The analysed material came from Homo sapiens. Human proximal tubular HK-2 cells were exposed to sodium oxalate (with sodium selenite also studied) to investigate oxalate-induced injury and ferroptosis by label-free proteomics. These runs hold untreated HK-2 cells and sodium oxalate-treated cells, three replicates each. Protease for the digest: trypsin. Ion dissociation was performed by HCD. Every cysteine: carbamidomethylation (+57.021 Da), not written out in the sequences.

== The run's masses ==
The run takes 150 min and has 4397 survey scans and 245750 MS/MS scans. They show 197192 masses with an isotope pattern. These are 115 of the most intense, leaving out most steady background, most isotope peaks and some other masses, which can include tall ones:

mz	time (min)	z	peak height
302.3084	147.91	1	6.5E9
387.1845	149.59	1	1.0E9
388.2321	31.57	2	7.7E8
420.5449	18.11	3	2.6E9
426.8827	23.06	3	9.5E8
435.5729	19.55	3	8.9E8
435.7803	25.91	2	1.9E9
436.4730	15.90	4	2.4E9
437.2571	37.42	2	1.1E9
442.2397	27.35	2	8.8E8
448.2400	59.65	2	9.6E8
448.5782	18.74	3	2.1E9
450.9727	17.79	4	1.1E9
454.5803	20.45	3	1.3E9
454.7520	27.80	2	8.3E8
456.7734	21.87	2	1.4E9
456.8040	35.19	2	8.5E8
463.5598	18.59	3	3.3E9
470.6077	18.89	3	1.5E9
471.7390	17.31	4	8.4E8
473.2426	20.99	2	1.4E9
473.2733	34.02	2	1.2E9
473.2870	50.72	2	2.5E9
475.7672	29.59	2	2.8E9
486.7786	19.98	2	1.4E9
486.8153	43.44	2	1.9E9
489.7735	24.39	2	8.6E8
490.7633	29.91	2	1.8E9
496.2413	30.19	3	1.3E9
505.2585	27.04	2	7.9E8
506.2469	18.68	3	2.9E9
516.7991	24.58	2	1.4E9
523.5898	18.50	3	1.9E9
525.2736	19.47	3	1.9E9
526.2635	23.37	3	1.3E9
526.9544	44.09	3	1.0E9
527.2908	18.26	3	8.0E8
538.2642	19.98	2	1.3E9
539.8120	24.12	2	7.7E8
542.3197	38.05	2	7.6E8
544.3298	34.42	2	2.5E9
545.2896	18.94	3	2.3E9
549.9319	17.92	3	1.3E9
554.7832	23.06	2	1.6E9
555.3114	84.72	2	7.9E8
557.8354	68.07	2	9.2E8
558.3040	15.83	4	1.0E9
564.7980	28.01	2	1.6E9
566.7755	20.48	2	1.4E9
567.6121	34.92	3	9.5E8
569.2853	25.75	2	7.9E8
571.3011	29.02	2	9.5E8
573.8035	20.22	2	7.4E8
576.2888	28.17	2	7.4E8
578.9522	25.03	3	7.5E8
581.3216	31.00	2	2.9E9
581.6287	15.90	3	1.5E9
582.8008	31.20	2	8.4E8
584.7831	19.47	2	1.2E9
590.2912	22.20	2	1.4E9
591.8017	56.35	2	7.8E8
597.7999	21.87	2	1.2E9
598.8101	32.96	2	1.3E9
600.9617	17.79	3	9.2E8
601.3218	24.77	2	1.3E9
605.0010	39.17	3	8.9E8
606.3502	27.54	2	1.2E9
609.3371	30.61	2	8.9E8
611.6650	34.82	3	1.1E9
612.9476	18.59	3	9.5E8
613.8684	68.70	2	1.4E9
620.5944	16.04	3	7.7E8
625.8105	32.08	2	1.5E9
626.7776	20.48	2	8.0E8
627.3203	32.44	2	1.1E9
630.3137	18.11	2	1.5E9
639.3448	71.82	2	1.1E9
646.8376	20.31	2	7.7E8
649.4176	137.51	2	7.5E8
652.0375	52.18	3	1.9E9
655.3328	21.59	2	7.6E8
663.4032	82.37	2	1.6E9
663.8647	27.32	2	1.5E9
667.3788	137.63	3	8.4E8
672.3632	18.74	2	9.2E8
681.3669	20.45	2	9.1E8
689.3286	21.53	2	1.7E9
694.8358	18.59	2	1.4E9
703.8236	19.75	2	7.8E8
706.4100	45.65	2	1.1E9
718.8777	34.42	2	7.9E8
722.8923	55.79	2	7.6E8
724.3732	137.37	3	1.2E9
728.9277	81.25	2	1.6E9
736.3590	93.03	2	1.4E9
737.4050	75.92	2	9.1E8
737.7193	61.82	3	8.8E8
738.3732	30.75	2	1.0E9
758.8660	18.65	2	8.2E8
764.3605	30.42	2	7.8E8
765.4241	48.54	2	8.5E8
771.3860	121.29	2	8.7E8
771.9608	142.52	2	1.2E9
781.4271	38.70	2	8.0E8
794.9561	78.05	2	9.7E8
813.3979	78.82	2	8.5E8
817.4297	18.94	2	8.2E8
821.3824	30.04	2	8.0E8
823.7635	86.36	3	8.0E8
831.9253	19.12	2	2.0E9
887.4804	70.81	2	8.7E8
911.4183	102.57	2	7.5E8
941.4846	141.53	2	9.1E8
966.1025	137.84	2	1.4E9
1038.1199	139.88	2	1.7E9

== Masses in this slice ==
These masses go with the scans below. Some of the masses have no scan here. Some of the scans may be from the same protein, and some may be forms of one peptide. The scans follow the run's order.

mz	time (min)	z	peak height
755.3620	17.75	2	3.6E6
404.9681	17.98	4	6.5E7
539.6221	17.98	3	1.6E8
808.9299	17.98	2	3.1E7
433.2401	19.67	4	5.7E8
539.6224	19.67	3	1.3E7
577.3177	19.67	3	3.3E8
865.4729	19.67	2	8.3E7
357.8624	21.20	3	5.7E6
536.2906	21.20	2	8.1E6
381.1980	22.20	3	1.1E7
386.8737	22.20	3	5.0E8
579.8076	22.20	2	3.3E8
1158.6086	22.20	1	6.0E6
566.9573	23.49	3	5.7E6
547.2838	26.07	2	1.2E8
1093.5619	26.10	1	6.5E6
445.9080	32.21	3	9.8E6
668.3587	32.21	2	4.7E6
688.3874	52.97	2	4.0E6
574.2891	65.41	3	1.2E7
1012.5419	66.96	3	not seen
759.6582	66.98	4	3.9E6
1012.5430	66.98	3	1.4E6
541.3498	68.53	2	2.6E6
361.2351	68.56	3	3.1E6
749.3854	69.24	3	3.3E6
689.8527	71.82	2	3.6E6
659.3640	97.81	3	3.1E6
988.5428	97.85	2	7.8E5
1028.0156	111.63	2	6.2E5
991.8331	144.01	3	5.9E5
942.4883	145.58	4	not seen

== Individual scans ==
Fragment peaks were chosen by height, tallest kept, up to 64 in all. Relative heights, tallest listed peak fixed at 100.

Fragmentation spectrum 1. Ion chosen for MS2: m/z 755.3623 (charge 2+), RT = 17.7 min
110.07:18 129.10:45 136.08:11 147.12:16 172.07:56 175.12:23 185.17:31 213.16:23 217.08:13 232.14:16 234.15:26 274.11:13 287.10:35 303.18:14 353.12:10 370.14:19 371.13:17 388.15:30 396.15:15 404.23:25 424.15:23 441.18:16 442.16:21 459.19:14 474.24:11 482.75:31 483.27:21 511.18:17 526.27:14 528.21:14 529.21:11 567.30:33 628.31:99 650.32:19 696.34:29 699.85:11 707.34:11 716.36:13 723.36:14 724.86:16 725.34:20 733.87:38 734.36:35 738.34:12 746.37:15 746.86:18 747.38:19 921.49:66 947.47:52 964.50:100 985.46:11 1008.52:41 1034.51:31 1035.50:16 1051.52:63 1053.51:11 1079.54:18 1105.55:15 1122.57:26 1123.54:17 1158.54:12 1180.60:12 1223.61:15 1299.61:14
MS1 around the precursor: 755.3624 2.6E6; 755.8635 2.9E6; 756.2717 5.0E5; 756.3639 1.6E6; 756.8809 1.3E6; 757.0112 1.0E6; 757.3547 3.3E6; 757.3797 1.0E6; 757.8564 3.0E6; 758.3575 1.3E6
Interpretation: NGDTASPK(+43.01)EYTAGR
Match confidence: good, 90%
Fragment annotation: 964.50 is y(8); 1051.52 is y(9); 172.07 is b(2); 947.47 is y(8)-NH3; 287.10 is b(3); 567.30 is y(5); 1034.51 is y(9)-NH3; 482.75 is y(8)^2; 388.15 is b(4); 696.34 is y(6); 1122.57 is y(10); 404.23 is y(4); 175.12 is y(1); 442.16 is b(5)-NH3; 370.14 is b(4)-H2O; 371.13 is b(4)-NH3; 441.18 is b(5)-H2O; 232.14 is y(2); 1223.61 is y(11); 1105.55 is y(10)-NH3; 528.21 is b(6)-H2O; 303.18 is y(3); 526.27 is y(9)^2; 459.19 is b(5); 274.11 is internal-GDT; 217.08 is internal-DT; 136.08 is immonium Y; 474.24 is y(8)-NH3^2

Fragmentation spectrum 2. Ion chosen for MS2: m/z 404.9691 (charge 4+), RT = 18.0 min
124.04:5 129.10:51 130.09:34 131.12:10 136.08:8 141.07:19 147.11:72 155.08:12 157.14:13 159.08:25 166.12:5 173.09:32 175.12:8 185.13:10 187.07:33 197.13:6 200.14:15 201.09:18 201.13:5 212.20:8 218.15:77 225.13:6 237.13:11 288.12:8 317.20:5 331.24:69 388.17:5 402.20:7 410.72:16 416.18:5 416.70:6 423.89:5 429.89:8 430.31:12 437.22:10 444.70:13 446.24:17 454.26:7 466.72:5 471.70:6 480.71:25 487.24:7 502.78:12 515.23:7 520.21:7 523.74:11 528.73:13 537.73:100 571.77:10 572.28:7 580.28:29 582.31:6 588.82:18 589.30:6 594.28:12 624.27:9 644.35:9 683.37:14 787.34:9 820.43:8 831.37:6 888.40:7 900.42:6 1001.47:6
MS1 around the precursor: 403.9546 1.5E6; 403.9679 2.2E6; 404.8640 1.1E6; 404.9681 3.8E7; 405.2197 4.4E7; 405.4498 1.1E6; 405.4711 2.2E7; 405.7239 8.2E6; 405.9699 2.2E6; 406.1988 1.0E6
Interpretation: GETYKDHENIVIAK
Match confidence: firm, 99%
Fragment annotation: 537.73 is b(9)^2; 218.15 is y(2); 147.11 is y(1); 331.24 is y(3); 129.10 is y(1)-H2O; 130.09 is y(1)-NH3; 187.07 is b(2); 159.08 is a(2); 480.71 is b(8)^2; 200.14 is y(2)-H2O; 157.14 is internal-IA-CO; 528.73 is b(9)-H2O^2; 430.31 is y(4); 594.28 is b(10)^2; 185.13 is internal-IA; 288.12 is b(3); 136.08 is immonium Y; 831.37 is b(7); 166.12 is y(3)^2; 201.13 is y(2)-NH3

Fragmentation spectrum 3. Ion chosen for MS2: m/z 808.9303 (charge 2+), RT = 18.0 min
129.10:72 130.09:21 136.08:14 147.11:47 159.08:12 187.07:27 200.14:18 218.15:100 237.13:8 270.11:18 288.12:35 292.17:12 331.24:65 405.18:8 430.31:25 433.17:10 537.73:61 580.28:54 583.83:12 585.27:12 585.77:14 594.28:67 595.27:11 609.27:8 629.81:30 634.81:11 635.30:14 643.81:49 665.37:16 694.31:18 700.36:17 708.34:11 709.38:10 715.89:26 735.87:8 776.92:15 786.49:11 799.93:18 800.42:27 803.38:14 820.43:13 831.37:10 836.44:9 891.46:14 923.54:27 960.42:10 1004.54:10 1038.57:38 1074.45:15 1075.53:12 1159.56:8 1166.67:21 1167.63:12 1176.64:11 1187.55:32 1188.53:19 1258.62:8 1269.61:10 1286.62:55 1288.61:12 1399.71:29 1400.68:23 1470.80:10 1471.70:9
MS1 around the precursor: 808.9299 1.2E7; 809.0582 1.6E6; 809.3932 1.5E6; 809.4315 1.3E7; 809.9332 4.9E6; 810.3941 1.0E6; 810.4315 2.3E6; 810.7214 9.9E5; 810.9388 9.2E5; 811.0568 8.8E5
The same neutral mass as scan 2, at another charge and at about the same time. Recurring here: that scan's b(3), b(7), b(9)^2, b(10)^2, y(1), y(2), y(3) and y(4).
Interpretation: GETYKDHENIVIAK
Match confidence: firm, 99%
Fragment annotation: 218.15 is y(2); 129.10 is y(1)-H2O; 594.28 is b(10)^2; 331.24 is y(3); 537.73 is b(9)^2; 1286.62 is b(11); 643.81 is b(11)^2; 147.11 is y(1); 1038.57 is y(9); 288.12 is b(3); 1187.55 is b(10); 1399.71 is b(12); 187.07 is b(2); 800.42 is precursor-H2O^2 iso1; 923.54 is y(8); 715.89 is y(12)^2; 430.31 is y(4); 130.09 is y(1)-NH3; 1166.67 is y(10); 270.11 is b(3)-H2O; 799.93 is precursor-H2O^2; 694.31 is b(6); 200.14 is y(2)-H2O; 665.37 is y(11)^2; 1074.45 is b(9); 803.38 is a(7); 136.08 is immonium Y; 585.77 is b(10)-H2O^2 iso1; 635.30 is b(11)-NH3^2; 585.27 is b(10)-H2O^2; 583.83 is y(10)^2; 159.08 is a(2); 292.17 is internal-YK; 634.81 is b(11)-H2O^2; 786.49 is y(7); 960.42 is b(8); 433.17 is b(4)-H2O; 831.37 is b(7); 1258.62 is a(11); 735.87 is b(13)^2; 1159.56 is a(10)

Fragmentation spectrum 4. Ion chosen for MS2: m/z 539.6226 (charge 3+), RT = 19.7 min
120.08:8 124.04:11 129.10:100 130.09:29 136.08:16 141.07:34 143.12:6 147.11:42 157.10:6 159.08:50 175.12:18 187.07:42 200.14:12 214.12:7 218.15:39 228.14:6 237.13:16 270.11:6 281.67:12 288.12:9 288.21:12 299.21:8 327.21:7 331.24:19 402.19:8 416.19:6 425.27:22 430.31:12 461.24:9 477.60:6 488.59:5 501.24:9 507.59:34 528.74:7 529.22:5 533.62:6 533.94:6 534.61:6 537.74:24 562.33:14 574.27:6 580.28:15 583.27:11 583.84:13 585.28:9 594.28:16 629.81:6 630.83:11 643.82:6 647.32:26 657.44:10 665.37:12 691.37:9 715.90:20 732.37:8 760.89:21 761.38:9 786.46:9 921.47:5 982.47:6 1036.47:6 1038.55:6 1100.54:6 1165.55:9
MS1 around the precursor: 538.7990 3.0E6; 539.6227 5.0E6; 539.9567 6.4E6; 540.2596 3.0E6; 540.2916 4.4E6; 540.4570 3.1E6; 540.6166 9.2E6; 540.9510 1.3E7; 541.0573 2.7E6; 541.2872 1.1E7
The same neutral mass as scan 3, at another charge, but 2 min later. Shared peaks include that scan's b(11)^2, y(1), y(2), y(3), y(4), y(10)^2, y(11)^2 and y(12)^2.
Interpretation: GETYKDHENIVIAK
Match confidence: firm, 99%
Fragment annotation: 129.10 is y(1)-H2O; 159.08 is a(2); 187.07 is b(2); 147.11 is y(1); 218.15 is y(2); 130.09 is y(1)-NH3; 537.74 is b(9)^2; 715.90 is y(12)^2; 331.24 is y(3); 594.28 is b(10)^2; 136.08 is immonium Y; 583.84 is y(10)^2; 665.37 is y(11)^2; 200.14 is y(2)-H2O; 430.31 is y(4); 657.44 is y(6); 288.12 is b(3); 585.28 is b(10)-H2O^2; 327.21 is internal-NIV; 228.14 is internal-NI; 533.62 is precursor-H2O^3; 533.94 is precursor-NH3^3; 643.82 is b(11)^2; 477.60 is y(12)^3; 416.19 is b(7)^2; 270.11 is b(3)-H2O; 529.22 is b(9)-NH3^2

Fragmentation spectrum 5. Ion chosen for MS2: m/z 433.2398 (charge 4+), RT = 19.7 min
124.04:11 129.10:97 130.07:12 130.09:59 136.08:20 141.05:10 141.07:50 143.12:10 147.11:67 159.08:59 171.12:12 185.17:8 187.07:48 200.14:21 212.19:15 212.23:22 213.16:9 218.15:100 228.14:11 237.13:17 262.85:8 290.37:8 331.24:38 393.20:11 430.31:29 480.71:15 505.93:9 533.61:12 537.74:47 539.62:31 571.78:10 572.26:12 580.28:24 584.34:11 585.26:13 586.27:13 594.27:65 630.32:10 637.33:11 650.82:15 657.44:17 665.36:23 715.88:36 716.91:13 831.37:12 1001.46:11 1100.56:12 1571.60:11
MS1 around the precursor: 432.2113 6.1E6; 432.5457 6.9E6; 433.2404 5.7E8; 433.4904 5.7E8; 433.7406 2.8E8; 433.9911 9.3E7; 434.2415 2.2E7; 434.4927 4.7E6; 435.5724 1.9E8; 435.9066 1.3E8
Against scan 2, the neutral mass is about 113.08 Da heavier. The peaks in common include scan 2's y(1), y(2), y(3) and y(4). Shifted by that mass, divided by the ion's charge: scan 2's b(9)^2 to 594.27 (b(10)^2 here), b(10)^2 to 650.82 (b(11)^2 here).
Interpretation: LGETYKDHENIVIAK
Match confidence: firm, 99%
Fragment annotation: 218.15 is y(2); 129.10 is y(1)-H2O; 147.11 is y(1); 594.27 is b(10)^2; 130.09 is y(1)-NH3; 159.08 is internal-GE-CO; 187.07 is internal-GE; 331.24 is y(3); 715.88 is y(12)^2; 539.62 is y(14)^3; 430.31 is y(4); 665.36 is y(11)^2; 200.14 is y(2)-H2O; 136.08 is immonium Y; 657.44 is y(6); 650.82 is b(11)^2; 585.26 is b(10)-H2O^2; 171.12 is b(2); 228.14 is internal-NI; 143.12 is a(2); 213.16 is internal-IV; 185.17 is internal-IV-CO

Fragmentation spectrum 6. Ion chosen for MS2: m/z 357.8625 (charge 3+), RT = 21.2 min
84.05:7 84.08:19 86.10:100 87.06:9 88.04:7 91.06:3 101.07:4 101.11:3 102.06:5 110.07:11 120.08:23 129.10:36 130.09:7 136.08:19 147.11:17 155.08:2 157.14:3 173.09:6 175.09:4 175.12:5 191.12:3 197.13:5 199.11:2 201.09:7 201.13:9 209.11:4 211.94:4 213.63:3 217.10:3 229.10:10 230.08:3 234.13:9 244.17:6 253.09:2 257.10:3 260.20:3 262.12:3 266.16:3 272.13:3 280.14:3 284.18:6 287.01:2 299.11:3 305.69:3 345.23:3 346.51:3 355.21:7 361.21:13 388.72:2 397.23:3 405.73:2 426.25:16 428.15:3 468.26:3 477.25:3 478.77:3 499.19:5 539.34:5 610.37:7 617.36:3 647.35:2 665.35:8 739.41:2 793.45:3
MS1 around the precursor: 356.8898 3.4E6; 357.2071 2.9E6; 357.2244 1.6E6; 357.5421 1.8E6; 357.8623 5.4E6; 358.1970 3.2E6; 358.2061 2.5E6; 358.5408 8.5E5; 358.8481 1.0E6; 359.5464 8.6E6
Interpretation: NFAEALAAHK
Match confidence: firm, 99%
Fragment annotation: 86.10 is immonium L/I; 129.10 is y(1)-H2O; 120.08 is immonium F; 84.08 is immonium K-NH3; 147.11 is y(1); 426.25 is y(4); 361.21 is y(7)-H2O^2; 110.07 is immonium H; 234.13 is a(2); 87.06 is a(1); 355.21 is y(3); 610.37 is y(6); 130.09 is y(1)-NH3; 84.05 is immonium E-H2O; 284.18 is y(2); 102.06 is immonium E; 209.11 is internal-AH; 305.69 is y(6)^2; 280.14 is internal-AAH; 213.63 is y(4)^2; 266.16 is y(2)-H2O; 101.11 is immonium K; 272.13 is internal-AEA; 262.12 is b(2); 405.73 is y(8)^2; 739.41 is y(7)

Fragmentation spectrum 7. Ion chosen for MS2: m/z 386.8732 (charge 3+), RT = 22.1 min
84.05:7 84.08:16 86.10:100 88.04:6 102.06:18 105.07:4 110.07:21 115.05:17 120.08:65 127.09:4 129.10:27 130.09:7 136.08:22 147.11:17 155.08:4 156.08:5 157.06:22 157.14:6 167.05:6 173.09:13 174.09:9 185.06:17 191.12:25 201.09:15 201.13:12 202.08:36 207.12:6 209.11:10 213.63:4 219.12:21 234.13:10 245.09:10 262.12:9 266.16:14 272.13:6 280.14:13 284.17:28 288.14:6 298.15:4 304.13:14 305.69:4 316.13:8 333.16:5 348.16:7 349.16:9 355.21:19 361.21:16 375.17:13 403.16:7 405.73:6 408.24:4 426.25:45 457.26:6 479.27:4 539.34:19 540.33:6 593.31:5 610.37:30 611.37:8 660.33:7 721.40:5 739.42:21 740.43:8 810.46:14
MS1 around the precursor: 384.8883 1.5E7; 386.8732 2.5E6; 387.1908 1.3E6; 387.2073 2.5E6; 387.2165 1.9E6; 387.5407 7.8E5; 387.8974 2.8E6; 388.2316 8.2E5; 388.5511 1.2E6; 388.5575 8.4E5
Against scan 6, the neutral mass is about 87.03 Da heavier. Shared peaks include scan 6's y(2), y(3), y(4), y(4)^2, y(6), y(6)^2, y(7) and y(8)^2. Shifted by that mass: scan 6's b(2) to 349.16 (b(3) here).
Interpretation: SNFAEALAAHK
Match confidence: firm, 99%
Fragment annotation: 86.10 is immonium L/I; 120.08 is immonium F; 426.25 is y(4); 202.08 is b(2); 610.37 is y(6); 284.17 is y(2); 129.10 is y(1)-H2O; 191.12 is internal-FA-CO; 219.12 is internal-FA; 739.42 is y(7); 110.07 is immonium H; 539.34 is y(5); 355.21 is y(3); 102.06 is immonium E; 185.06 is b(2)-NH3; 147.11 is y(1); 84.08 is immonium K-NH3; 361.21 is y(7)-H2O^2; 201.09 is internal-AE; 266.16 is y(2)-H2O; 810.46 is y(8); 173.09 is internal-AE-CO; 280.14 is internal-AAH; 209.11 is internal-AH; 234.13 is internal-NF-CO; 174.09 is a(2); 262.12 is internal-NF; 349.16 is b(3); 130.09 is y(1)-NH3; 403.16 is b(4)-NH3; 348.16 is internal-FAE; 84.05 is immonium E-H2O; 272.13 is internal-AEA; 405.73 is y(8)^2; 333.16 is internal-NFA; 213.63 is y(4)^2; 408.24 is y(4)-H2O; 479.27 is y(9)^2; 305.69 is y(6)^2

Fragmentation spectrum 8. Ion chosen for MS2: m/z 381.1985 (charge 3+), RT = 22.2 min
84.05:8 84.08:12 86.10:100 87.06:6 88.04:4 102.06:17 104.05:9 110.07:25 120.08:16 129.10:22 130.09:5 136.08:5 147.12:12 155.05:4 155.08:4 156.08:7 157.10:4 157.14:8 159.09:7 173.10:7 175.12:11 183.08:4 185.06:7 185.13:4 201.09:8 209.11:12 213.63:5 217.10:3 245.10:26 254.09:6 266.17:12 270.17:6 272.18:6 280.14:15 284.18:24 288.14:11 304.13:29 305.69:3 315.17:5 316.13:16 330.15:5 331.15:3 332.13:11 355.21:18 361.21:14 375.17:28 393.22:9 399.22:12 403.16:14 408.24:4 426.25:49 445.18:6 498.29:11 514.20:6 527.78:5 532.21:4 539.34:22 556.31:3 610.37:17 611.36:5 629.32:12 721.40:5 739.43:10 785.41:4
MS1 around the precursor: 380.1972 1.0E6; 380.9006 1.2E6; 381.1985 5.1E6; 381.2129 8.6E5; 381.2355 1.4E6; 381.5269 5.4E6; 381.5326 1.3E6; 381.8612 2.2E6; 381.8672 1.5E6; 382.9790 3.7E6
Against scan 7, this peptide measures about 17.02 Da lighter. The peaks in common include that scan's y(1), y(2), y(3), y(4), y(4)^2, y(5), y(6) and y(6)^2. Moved by the same mass: that scan's b(2) to 185.06, b(3) to 332.13.
Interpretation: SN(-17.03)FAEALAAHK
Match confidence: fair, 75%
Fragment annotation: 86.10 is immonium L/I; 426.25 is y(4); 304.13 is a(3); 375.17 is a(4); 245.10 is internal-N(-17.03)F; 110.07 is immonium H; 284.18 is y(2); 129.10 is y(1)-H2O; 539.34 is y(5); 355.21 is y(3); 102.06 is immonium E; 610.37 is y(6); 120.08 is immonium F; 316.13 is internal-N(-17.03)FA; 280.14 is internal-AAH; 403.16 is b(4); 361.21 is y(7)-H2O^2; 209.11 is internal-AH; 266.17 is y(2)-H2O; 84.08 is immonium K-NH3; 147.12 is y(1); 332.13 is b(3); 201.09 is internal-AE; 84.05 is immonium E-H2O; 157.14 is internal-AL-CO; 185.06 is b(2); 445.18 is internal-N(-17.03)FAE; 270.17 is y(5)^2; 514.20 is b(5)-H2O; 527.78 is y(10)^2; 721.40 is y(7)-H2O; 213.63 is y(4)^2; 130.09 is y(1)-NH3; 408.24 is y(4)-H2O; 532.21 is b(5); 183.08 is internal-AE-H2O; 185.13 is internal-AL; 305.69 is y(6)^2

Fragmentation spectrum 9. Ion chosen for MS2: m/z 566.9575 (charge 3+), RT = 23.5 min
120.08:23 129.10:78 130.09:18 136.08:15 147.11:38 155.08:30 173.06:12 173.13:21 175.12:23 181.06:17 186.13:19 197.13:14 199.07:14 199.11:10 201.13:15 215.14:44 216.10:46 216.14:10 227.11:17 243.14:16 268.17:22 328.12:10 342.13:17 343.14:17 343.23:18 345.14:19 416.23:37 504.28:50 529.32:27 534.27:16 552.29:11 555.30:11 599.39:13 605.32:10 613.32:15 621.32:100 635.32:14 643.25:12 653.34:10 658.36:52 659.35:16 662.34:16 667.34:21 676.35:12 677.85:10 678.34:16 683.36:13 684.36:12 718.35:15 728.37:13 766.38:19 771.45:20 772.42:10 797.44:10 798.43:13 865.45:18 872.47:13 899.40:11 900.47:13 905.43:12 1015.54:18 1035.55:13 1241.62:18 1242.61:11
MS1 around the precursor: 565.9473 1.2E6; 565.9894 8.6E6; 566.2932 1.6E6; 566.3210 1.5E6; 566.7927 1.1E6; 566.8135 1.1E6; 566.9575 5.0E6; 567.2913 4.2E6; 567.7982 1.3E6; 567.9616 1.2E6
Interpretation: SQELPEDWDKQPVK
Match confidence: firm, 99%
Fragment annotation: 621.32 is y(10)^2; 129.10 is y(1)-H2O; 216.10 is b(2); 147.11 is y(1); 345.14 is b(3); 343.23 is y(3); 1241.62 is y(10); 1015.54 is y(8); 130.09 is y(1)-NH3; 342.13 is internal-PED; 199.07 is b(2)-NH3; 599.39 is y(5); 677.85 is y(11)^2; 328.12 is b(3)-NH3

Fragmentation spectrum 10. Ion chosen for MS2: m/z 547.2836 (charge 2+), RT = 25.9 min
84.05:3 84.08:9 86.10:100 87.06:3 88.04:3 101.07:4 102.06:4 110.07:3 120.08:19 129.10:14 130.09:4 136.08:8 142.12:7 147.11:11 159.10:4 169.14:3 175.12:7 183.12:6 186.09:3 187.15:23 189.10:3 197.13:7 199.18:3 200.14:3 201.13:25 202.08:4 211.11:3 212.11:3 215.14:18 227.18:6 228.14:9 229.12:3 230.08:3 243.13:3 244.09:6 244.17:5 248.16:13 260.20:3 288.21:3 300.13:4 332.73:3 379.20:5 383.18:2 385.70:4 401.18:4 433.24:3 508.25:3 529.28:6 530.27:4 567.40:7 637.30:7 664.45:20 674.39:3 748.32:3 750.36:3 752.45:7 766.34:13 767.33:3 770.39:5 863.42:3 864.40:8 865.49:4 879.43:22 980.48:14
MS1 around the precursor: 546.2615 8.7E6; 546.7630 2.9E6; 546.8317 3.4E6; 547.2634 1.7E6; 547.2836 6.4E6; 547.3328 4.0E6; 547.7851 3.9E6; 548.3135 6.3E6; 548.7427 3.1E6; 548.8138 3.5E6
Interpretation: ITLEEEMTK
Match confidence: firm, 99%
Fragment annotation: 86.10 is immonium L/I; 187.15 is a(2); 879.43 is y(7); 215.14 is b(2); 980.48 is y(8); 129.10 is y(1)-H2O; 248.16 is y(2); 766.34 is y(6); 147.11 is y(1); 84.08 is immonium K-NH3; 197.13 is b(2)-H2O; 637.30 is y(5); 379.20 is y(3); 102.06 is immonium E; 130.09 is y(1)-NH3; 508.25 is y(4); 84.05 is immonium E-H2O; 748.32 is y(6)-H2O

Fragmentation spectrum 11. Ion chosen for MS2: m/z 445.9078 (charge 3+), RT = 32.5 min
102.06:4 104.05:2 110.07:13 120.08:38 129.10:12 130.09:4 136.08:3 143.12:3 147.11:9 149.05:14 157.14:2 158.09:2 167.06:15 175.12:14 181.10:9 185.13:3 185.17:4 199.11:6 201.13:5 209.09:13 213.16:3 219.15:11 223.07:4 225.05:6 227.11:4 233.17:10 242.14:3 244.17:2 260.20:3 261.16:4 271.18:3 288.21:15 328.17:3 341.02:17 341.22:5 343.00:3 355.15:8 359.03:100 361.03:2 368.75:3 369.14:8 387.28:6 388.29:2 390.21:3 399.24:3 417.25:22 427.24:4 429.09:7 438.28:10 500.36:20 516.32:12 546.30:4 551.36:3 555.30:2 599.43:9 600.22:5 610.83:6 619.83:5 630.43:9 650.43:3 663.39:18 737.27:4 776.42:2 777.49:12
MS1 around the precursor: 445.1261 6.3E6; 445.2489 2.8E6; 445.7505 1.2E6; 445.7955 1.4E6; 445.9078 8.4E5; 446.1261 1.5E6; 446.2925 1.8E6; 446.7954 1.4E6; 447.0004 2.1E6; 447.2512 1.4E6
Interpretation: PEEEDHVLVLR
Match confidence: firm, 99%
Fragment annotation: 500.36 is y(4); 288.21 is y(2); 175.12 is y(1); 110.07 is immonium H; 209.09 is b(2)-H2O; 599.43 is y(5); 369.14 is b(6)^2; 199.11 is a(2); 610.83 is y(10)-H2O^2; 387.28 is y(3); 600.22 is b(5); 619.83 is y(10)^2; 546.30 is y(9)-H2O^2; 737.27 is b(6); 227.11 is b(2); 102.06 is immonium E; 368.75 is y(6)^2; 271.18 is y(2)-NH3; 555.30 is y(9)^2; 158.09 is y(1)-NH3

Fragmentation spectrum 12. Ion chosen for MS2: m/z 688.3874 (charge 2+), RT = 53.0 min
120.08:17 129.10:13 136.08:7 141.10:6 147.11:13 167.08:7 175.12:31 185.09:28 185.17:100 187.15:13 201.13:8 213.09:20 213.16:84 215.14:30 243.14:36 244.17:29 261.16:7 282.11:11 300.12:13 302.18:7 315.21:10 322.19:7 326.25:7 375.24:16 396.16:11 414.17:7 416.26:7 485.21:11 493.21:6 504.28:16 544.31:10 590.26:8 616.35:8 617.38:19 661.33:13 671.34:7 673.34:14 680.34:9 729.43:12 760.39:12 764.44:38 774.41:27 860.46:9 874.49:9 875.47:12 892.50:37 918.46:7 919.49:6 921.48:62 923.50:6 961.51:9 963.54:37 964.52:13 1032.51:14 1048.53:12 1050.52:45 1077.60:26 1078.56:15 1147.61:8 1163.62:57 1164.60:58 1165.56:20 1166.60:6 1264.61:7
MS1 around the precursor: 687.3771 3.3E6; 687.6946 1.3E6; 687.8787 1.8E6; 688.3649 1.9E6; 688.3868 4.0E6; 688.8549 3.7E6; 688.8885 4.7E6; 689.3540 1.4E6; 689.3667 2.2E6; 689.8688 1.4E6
Interpretation: LVIEFTEQTAPK
Match confidence: firm, 99%
Fragment annotation: 185.17 is a(2); 213.16 is b(2); 921.48 is y(8); 1163.62 is y(10); 1050.52 is y(9); 244.17 is y(2); 774.41 is y(7); 120.08 is immonium F; 1032.51 is y(9)-H2O; 129.10 is y(1)-H2O; 147.11 is y(1); 315.21 is y(3); 544.31 is y(5); 416.26 is y(4); 326.25 is b(3)

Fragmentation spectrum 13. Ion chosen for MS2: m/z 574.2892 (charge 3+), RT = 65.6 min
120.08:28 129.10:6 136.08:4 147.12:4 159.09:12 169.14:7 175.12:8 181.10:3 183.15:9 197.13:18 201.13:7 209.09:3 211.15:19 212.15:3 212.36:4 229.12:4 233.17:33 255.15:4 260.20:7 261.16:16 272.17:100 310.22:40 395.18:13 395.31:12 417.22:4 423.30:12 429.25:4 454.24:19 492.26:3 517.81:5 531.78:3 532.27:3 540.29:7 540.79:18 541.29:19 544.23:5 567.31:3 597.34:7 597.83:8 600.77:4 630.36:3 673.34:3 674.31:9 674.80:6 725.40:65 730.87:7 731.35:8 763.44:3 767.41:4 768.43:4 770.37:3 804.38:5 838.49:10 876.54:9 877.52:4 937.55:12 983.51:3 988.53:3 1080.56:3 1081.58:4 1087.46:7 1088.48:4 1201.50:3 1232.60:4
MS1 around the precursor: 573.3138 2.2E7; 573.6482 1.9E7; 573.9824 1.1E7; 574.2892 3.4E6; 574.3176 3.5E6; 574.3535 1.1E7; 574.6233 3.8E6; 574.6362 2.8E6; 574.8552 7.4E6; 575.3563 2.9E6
Interpretation: LFIFIDSDHTDNQR
Match confidence: good, 90%
Fragment annotation: 233.17 is a(2); 120.08 is immonium F; 261.16 is b(2); 674.31 is y(11)^2; 175.12 is y(1); 1087.46 is y(9); 544.23 is y(9)^2; 804.38 is y(13)^2; 600.77 is y(10)^2; 417.22 is y(3); 770.37 is y(6)

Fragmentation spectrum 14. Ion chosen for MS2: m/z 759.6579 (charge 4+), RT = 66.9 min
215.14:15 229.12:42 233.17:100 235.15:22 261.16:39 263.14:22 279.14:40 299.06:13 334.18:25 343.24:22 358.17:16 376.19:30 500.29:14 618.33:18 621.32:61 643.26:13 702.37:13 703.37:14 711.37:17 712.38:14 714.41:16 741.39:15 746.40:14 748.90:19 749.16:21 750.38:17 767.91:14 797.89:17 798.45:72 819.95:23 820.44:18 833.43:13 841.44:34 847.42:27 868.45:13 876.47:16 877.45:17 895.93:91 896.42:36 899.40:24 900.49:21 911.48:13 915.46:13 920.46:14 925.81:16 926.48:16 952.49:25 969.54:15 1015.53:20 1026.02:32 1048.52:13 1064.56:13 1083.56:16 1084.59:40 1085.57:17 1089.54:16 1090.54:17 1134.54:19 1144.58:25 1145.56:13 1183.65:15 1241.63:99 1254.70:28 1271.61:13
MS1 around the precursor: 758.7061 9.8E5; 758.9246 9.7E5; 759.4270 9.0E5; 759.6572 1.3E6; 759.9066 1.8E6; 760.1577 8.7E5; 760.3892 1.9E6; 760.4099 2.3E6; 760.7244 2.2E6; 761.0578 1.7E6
Interpretation: FLEGK(+43.01)IKPHLMSQELPEDWDKQPVK
Match confidence: speculative, 35%
Fragment annotation: 233.17 is a(2); 1241.63 is y(10); 621.32 is y(10)^2; 261.16 is b(2); 841.44 is b(14)^2; 1144.58 is y(9); 343.24 is y(3); 900.49 is y(7); 1015.53 is y(8); 618.33 is b(5); 797.89 is y(13)-NH3^2; 714.41 is y(6); 358.17 is internal-EGK(+43.01); 925.81 is y(23)^3; 767.91 is b(13)-H2O^2; 915.46 is y(15)^2

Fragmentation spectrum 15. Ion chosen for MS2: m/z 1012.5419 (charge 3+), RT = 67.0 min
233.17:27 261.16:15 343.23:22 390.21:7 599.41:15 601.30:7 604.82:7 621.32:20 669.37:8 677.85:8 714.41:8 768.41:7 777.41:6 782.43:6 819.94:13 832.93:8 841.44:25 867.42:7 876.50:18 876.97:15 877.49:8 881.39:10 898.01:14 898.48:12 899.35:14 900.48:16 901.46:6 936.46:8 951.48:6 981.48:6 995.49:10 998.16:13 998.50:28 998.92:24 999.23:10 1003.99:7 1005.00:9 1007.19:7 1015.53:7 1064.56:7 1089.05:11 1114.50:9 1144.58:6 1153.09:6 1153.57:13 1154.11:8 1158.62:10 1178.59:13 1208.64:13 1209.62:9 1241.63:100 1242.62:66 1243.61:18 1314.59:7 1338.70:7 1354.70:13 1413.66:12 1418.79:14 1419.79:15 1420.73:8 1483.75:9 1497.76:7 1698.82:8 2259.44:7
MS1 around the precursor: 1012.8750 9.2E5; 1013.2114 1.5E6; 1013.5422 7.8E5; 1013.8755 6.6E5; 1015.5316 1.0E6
Against scan 9, this peptide measures about 1336.75 Da heavier. Shared peaks include scan 9's y(3), y(8), y(10), y(10)^2 and y(11)^2.
Interpretation: FLEGK(+43.01)IKPHLMSQELPEDWDKQPVK
Match confidence: good, 90%
Fragment annotation: 1241.63 is y(10); 998.50 is y(8)-NH3; 233.17 is a(2); 841.44 is b(14)^2; 343.23 is y(3); 621.32 is y(10)^2; 900.48 is y(7); 261.16 is b(2); 1354.70 is y(11); 1089.05 is y(18)^2; 1483.75 is y(12); 1209.62 is y(20)^2; 677.85 is y(11)^2; 832.93 is b(14)-NH3^2; 1698.82 is y(14); 669.37 is b(11)^2; 714.41 is y(6); 1015.53 is y(8); 601.30 is b(5)-NH3; 390.21 is b(3); 768.41 is b(13)-NH3^2; 1144.58 is y(9); 1153.09 is y(19)^2

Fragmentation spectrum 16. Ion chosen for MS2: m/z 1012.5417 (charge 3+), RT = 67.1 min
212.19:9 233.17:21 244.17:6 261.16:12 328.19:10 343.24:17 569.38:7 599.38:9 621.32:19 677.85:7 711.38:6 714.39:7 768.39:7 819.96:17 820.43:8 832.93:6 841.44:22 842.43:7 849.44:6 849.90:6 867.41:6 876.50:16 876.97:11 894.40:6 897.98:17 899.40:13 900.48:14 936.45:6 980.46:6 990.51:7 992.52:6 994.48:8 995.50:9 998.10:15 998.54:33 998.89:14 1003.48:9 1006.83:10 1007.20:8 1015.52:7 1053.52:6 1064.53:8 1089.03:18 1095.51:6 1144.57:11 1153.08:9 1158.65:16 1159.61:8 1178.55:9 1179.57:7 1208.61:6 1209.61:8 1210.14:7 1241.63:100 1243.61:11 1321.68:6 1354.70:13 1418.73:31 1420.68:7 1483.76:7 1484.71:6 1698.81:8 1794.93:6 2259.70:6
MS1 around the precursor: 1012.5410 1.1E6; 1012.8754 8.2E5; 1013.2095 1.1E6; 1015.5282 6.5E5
The same precursor as scan 15 and at about the same time. The peaks in common include that scan's y(10)^2, y(11), y(11)^2, y(12), y(14), y(18)^2, y(19)^2 and y(20)^2.
Interpretation: FLEGK(+43.01)IKPHLMSQELPEDWDKQPVK
Match confidence: fair, 80%
Close rivals: (+43.01)-FLEGKIKPHLMSQELPEDWDKQPVK - speculative, 5%
Localization is not certain.
Fragment annotation, assuming the first: 1241.63 is y(10); 841.44 is b(14)^2; 233.17 is a(2); 621.32 is y(10)^2; 1089.03 is y(18)^2; 343.24 is y(3); 897.98 is b(15)^2; 900.48 is y(7); 1354.70 is y(11); 261.16 is b(2); 1144.57 is y(9); 1153.08 is y(19)^2; 599.38 is y(5); 1698.81 is y(14); 1209.61 is y(20)^2; 677.85 is y(11)^2; 1483.76 is y(12); 714.39 is b(6)-NH3; 768.39 is b(13)-NH3^2; 1015.52 is y(8); 832.93 is b(14)-NH3^2; 849.90 is y(14)^2; 1794.93 is b(15)

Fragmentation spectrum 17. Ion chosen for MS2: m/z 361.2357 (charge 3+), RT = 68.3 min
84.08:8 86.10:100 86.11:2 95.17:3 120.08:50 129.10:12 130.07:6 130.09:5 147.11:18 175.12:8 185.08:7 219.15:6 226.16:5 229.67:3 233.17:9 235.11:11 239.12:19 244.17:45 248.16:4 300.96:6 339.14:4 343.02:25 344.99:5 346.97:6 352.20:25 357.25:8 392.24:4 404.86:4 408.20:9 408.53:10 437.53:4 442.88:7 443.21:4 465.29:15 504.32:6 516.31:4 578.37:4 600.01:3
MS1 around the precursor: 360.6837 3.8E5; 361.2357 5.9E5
Interpretation: THILLFLPK
Match confidence: firm, 99%
Fragment annotation: 86.10 is immonium L/I; 120.08 is immonium F; 244.17 is y(2); 352.20 is b(3); 239.12 is b(2); 147.11 is y(1); 465.29 is b(4); 129.10 is y(1)-H2O; 84.08 is immonium K-NH3; 357.25 is y(3); 504.32 is y(4); 226.16 is y(2)-H2O; 130.09 is y(1)-NH3; 578.37 is b(5)

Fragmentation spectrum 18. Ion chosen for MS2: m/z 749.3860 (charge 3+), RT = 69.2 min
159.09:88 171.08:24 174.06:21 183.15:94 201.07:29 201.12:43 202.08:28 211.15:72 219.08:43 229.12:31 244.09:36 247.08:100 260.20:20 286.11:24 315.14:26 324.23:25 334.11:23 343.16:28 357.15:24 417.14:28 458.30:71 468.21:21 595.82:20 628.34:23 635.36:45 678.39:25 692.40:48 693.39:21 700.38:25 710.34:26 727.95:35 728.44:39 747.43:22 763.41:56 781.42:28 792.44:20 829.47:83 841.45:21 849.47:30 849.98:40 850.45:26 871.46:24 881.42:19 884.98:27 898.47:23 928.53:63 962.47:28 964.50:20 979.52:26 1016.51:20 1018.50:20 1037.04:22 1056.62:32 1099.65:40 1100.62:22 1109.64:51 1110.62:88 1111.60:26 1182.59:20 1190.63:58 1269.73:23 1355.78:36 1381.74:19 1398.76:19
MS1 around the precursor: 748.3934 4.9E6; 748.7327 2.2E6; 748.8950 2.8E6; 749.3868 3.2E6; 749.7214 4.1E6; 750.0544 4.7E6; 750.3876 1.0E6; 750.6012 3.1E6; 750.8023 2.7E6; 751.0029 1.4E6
Interpretation: unassigned

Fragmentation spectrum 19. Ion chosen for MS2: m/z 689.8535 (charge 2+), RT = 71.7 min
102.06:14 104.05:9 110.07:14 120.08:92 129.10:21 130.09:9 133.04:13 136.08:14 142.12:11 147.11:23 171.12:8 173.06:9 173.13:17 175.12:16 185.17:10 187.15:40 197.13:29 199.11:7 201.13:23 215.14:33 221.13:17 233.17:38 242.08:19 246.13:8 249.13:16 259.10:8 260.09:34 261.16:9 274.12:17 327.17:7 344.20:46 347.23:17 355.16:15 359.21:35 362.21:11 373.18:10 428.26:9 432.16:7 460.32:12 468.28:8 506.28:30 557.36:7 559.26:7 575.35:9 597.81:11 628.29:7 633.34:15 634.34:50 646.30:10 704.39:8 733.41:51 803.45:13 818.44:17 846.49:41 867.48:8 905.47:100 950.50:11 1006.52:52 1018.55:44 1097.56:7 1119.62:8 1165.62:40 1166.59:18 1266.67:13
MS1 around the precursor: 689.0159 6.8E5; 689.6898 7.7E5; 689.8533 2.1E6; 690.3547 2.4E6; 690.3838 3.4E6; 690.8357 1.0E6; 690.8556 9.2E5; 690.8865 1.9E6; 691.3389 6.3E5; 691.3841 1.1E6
Interpretation: DGSLCLVQFPSR
Match confidence: firm, 99%
Fragment annotation: 120.08 is immonium F; 1006.52 is y(8); 733.41 is y(6); 634.34 is y(5); 846.49 is y(7); 359.21 is y(3); 260.09 is b(3); 506.28 is y(4); 242.08 is b(3)-H2O; 175.12 is y(1); 355.16 is b(4)-H2O; 133.04 is immonium C(cam); 646.30 is b(6); 173.06 is b(2); 1119.62 is y(9)

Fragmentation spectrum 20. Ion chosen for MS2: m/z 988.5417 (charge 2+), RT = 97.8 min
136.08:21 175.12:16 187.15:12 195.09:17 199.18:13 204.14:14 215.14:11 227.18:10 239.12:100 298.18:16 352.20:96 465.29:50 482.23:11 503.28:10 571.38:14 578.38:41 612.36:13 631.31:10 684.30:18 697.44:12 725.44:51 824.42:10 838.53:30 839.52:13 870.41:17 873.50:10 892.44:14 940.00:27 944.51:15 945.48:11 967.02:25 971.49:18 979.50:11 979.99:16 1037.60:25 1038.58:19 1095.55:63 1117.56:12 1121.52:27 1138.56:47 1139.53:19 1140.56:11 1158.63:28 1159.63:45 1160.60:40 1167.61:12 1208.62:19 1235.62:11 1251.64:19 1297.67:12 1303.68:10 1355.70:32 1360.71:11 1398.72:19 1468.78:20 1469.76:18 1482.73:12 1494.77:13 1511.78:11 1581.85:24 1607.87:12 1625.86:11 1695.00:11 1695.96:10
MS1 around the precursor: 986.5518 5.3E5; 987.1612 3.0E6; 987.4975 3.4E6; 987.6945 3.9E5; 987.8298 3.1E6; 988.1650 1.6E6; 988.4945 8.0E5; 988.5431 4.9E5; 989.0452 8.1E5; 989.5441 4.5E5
Against scan 17, the neutral mass is about 894.38 Da heavier. The peaks in common include scan 17's b(2), b(3), b(4) and b(5). Moved by the same mass: scan 17's y(2) to 1138.56 (y(10) here), y(3) to 1251.64 (y(11) here), y(4) to 1398.72 (y(12) here).
Interpretation: THILLFLPK(+43.01)SVSDYDGK
Match confidence: good, 90%
Fragment annotation: 239.12 is b(2); 352.20 is b(3); 725.44 is b(6); 465.29 is b(4); 1138.56 is y(10); 578.38 is b(5); 838.53 is b(7); 1121.52 is y(10)-NH3; 136.08 is immonium Y; 1398.72 is y(12); 1251.64 is y(11); 684.30 is y(6); 870.41 is y(8); 204.14 is y(2); 1494.77 is y(13)-NH3; 1607.87 is y(14)-NH3; 482.23 is y(4); 1511.78 is y(13)

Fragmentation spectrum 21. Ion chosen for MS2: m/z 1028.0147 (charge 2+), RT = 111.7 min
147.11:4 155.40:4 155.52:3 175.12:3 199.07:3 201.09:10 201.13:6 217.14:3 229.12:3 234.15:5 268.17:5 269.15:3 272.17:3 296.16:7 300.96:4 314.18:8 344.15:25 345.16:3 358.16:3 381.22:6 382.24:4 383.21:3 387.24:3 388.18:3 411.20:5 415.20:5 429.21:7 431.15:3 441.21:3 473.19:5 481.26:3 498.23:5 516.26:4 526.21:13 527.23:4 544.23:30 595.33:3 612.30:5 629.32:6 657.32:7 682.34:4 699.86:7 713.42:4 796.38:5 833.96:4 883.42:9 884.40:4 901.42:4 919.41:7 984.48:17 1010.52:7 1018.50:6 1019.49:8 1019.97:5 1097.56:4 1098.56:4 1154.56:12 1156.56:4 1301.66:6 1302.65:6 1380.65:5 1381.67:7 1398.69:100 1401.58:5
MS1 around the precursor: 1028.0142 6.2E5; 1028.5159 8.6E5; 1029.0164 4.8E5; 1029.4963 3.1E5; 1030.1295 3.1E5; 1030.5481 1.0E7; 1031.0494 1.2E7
Interpretation: EAIDDIPFGITSNSDVFSK
Match confidence: firm, 99%
Fragment annotation: 1398.69 is y(13); 544.23 is b(5); 344.15 is internal-IDD; 984.48 is y(9); 526.21 is b(5)-H2O; 1154.56 is y(11); 201.09 is b(2); 883.42 is y(8); 1019.49 is precursor-NH3^2; 314.18 is b(3); 296.16 is b(3)-H2O; 699.86 is y(13)^2; 657.32 is b(6); 1381.67 is y(13)-NH3; 429.21 is b(4); 201.13 is internal-ID-CO; 1301.66 is y(12); 629.32 is a(6); 381.22 is y(3); 796.38 is y(7); 234.15 is y(2); 1098.56 is y(10) iso1; 1097.56 is y(10); 901.42 is b(8); 682.34 is y(6); 147.11 is y(1); 229.12 is internal-ID

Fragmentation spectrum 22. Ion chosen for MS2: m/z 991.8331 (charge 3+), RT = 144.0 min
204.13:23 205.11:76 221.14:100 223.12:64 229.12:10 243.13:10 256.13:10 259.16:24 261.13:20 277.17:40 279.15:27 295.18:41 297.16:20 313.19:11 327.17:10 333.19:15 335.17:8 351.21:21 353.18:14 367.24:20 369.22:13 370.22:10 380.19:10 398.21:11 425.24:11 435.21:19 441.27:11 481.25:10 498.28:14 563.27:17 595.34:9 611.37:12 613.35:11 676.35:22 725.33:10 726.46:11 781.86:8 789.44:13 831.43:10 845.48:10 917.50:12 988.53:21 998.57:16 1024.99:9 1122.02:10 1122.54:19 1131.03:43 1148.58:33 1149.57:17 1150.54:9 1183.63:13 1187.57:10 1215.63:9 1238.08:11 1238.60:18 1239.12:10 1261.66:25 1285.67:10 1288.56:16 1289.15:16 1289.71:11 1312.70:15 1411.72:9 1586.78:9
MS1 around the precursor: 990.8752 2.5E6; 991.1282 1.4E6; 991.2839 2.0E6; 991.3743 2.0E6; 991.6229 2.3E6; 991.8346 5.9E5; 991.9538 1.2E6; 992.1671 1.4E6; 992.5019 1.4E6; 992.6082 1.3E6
Interpretation: TGPAATTLPDGAAAESLVESSEVAVIGFFK with a calcium ion in place of two protons (+37.947 Da); the site is not settled
Match confidence: tentative, 40%
Fragment annotation: 1131.03 is y(22)^2; 1122.54 is y(22)-NH3^2; 1312.70 is y(12); 498.28 is y(4); 1183.63 is y(11); 611.37 is y(5); 1238.08 is y(24)^2; 398.21 is b(5); 380.19 is b(5)-H2O; 1122.02 is y(22)-H2O^2; 256.13 is b(3); 481.25 is y(4)-NH3; 327.17 is b(4); 1187.57 is y(23)^2; 1024.99 is y(20)^2

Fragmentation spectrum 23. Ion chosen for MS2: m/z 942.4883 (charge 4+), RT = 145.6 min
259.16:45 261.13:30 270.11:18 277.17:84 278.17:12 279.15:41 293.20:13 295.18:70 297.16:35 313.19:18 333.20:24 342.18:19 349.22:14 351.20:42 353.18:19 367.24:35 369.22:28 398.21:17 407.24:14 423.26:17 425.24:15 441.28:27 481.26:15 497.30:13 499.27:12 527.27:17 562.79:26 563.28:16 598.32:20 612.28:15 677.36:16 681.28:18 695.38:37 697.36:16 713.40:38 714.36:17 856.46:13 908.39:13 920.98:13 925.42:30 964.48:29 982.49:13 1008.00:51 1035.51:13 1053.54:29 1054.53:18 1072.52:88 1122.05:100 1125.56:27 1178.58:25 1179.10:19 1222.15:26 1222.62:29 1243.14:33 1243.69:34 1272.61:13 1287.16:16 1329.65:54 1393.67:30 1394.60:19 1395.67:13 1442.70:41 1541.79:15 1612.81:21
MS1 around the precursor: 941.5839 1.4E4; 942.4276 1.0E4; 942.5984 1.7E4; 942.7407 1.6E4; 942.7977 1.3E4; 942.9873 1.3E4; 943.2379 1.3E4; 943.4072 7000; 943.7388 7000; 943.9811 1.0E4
Interpretation: TGPAATTLPDGAAAESLVESSEVAVIGFFKDVESDSAK
Match confidence: good, 90%
Fragment annotation: 1122.05 is y(21)^2; 1072.52 is y(20)^2; 1329.65 is y(12); 1008.00 is y(19)^2; 1442.70 is y(13); 695.38 is b(8)-H2O; 297.16 is internal-GPAA; 1393.67 is b(16)-H2O; 964.48 is y(18)^2; 1222.62 is y(37)^3; 1125.56 is y(10); 1178.58 is y(22)^2; 1612.81 is y(15); 270.11 is internal-PDG; 398.21 is b(5); 563.28 is y(10)^2; 1541.79 is y(14); 982.49 is b(11); 1035.51 is b(12)-H2O; 856.46 is y(16)^2; 920.98 is y(17)^2; 1272.61 is y(11)

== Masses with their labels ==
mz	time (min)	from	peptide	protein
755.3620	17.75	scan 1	NGDTASPK(+43.01)EYTAGR	P4HB
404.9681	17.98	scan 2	GETYKDHENIVIAK	P4HB
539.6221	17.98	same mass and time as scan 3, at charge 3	GETYKDHENIVIAK	P4HB
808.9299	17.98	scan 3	GETYKDHENIVIAK	P4HB
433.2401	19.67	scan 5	LGETYKDHENIVIAK	P4HB
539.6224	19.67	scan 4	GETYKDHENIVIAK	P4HB
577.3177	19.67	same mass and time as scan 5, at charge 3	LGETYKDHENIVIAK	P4HB
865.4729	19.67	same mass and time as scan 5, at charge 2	LGETYKDHENIVIAK	P4HB
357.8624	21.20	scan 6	NFAEALAAHK	P4HB
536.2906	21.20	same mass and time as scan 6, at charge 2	NFAEALAAHK	P4HB
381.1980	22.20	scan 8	SN(-17.03)FAEALAAHK (uncertain)	P4HB, if the peptide is right
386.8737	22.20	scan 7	SNFAEALAAHK	P4HB
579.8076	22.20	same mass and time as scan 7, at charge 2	SNFAEALAAHK	P4HB
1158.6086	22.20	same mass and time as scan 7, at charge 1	SNFAEALAAHK	P4HB
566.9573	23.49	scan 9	SQELPEDWDKQPVK	P4HB
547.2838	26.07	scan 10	ITLEEEMTK	P4HB
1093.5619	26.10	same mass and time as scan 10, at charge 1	ITLEEEMTK	P4HB
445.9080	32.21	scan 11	PEEEDHVLVLR	P4HB
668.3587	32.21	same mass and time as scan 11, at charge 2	PEEEDHVLVLR	P4HB
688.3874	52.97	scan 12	LVIEFTEQTAPK	P4HB
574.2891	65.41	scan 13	LFIFIDSDHTDNQR	P4HB
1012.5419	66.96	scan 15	FLEGK(+43.01)IKPHLMSQELPEDWDKQPVK	P4HB
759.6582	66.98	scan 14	FLEGK(+43.01)IKPHLMSQELPEDWDKQPVK (only a guess)	P4HB, if the peptide is right
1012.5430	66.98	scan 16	FLEGK(+43.01)IKPHLMSQELPEDWDKQPVK (site uncertain)	P4HB
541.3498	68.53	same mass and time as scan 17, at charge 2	THILLFLPK	P4HB
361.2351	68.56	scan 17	THILLFLPK	P4HB
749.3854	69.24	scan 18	not assigned	-
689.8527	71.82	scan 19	DGSLCLVQFPSR	SRP19
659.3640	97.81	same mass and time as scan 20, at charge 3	THILLFLPK(+43.01)SVSDYDGK	P4HB
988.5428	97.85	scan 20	THILLFLPK(+43.01)SVSDYDGK	P4HB
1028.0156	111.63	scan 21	EAIDDIPFGITSNSDVFSK	P4HB
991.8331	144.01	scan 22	TGPAATTLPDGAAAESLVESSEVAVIGFFK with a calcium ion in place of two protons (+37.947 Da); the site is not settled (only a guess)	P4HB, if the peptide is right
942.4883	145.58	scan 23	TGPAATTLPDGAAAESLVESSEVAVIGFFKDVESDSAK	P4HB

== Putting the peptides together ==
- Scans 1, 2, 3, 4, 5, 6, 7, 9, 10, 11, 12, 13, 15, 16, 17, 20, 21 and 23: 15 peptides of Protein disulfide-isomerase (P4HB, P07237). These scans cover residues 20-30, 32-42, 107-120, 133-170, 177-195, 236-247, 255-271, 287-300, 318-326, 346-370 and 410-424 of its 508 residues. Scans 8, 14 and 22 may belong here too.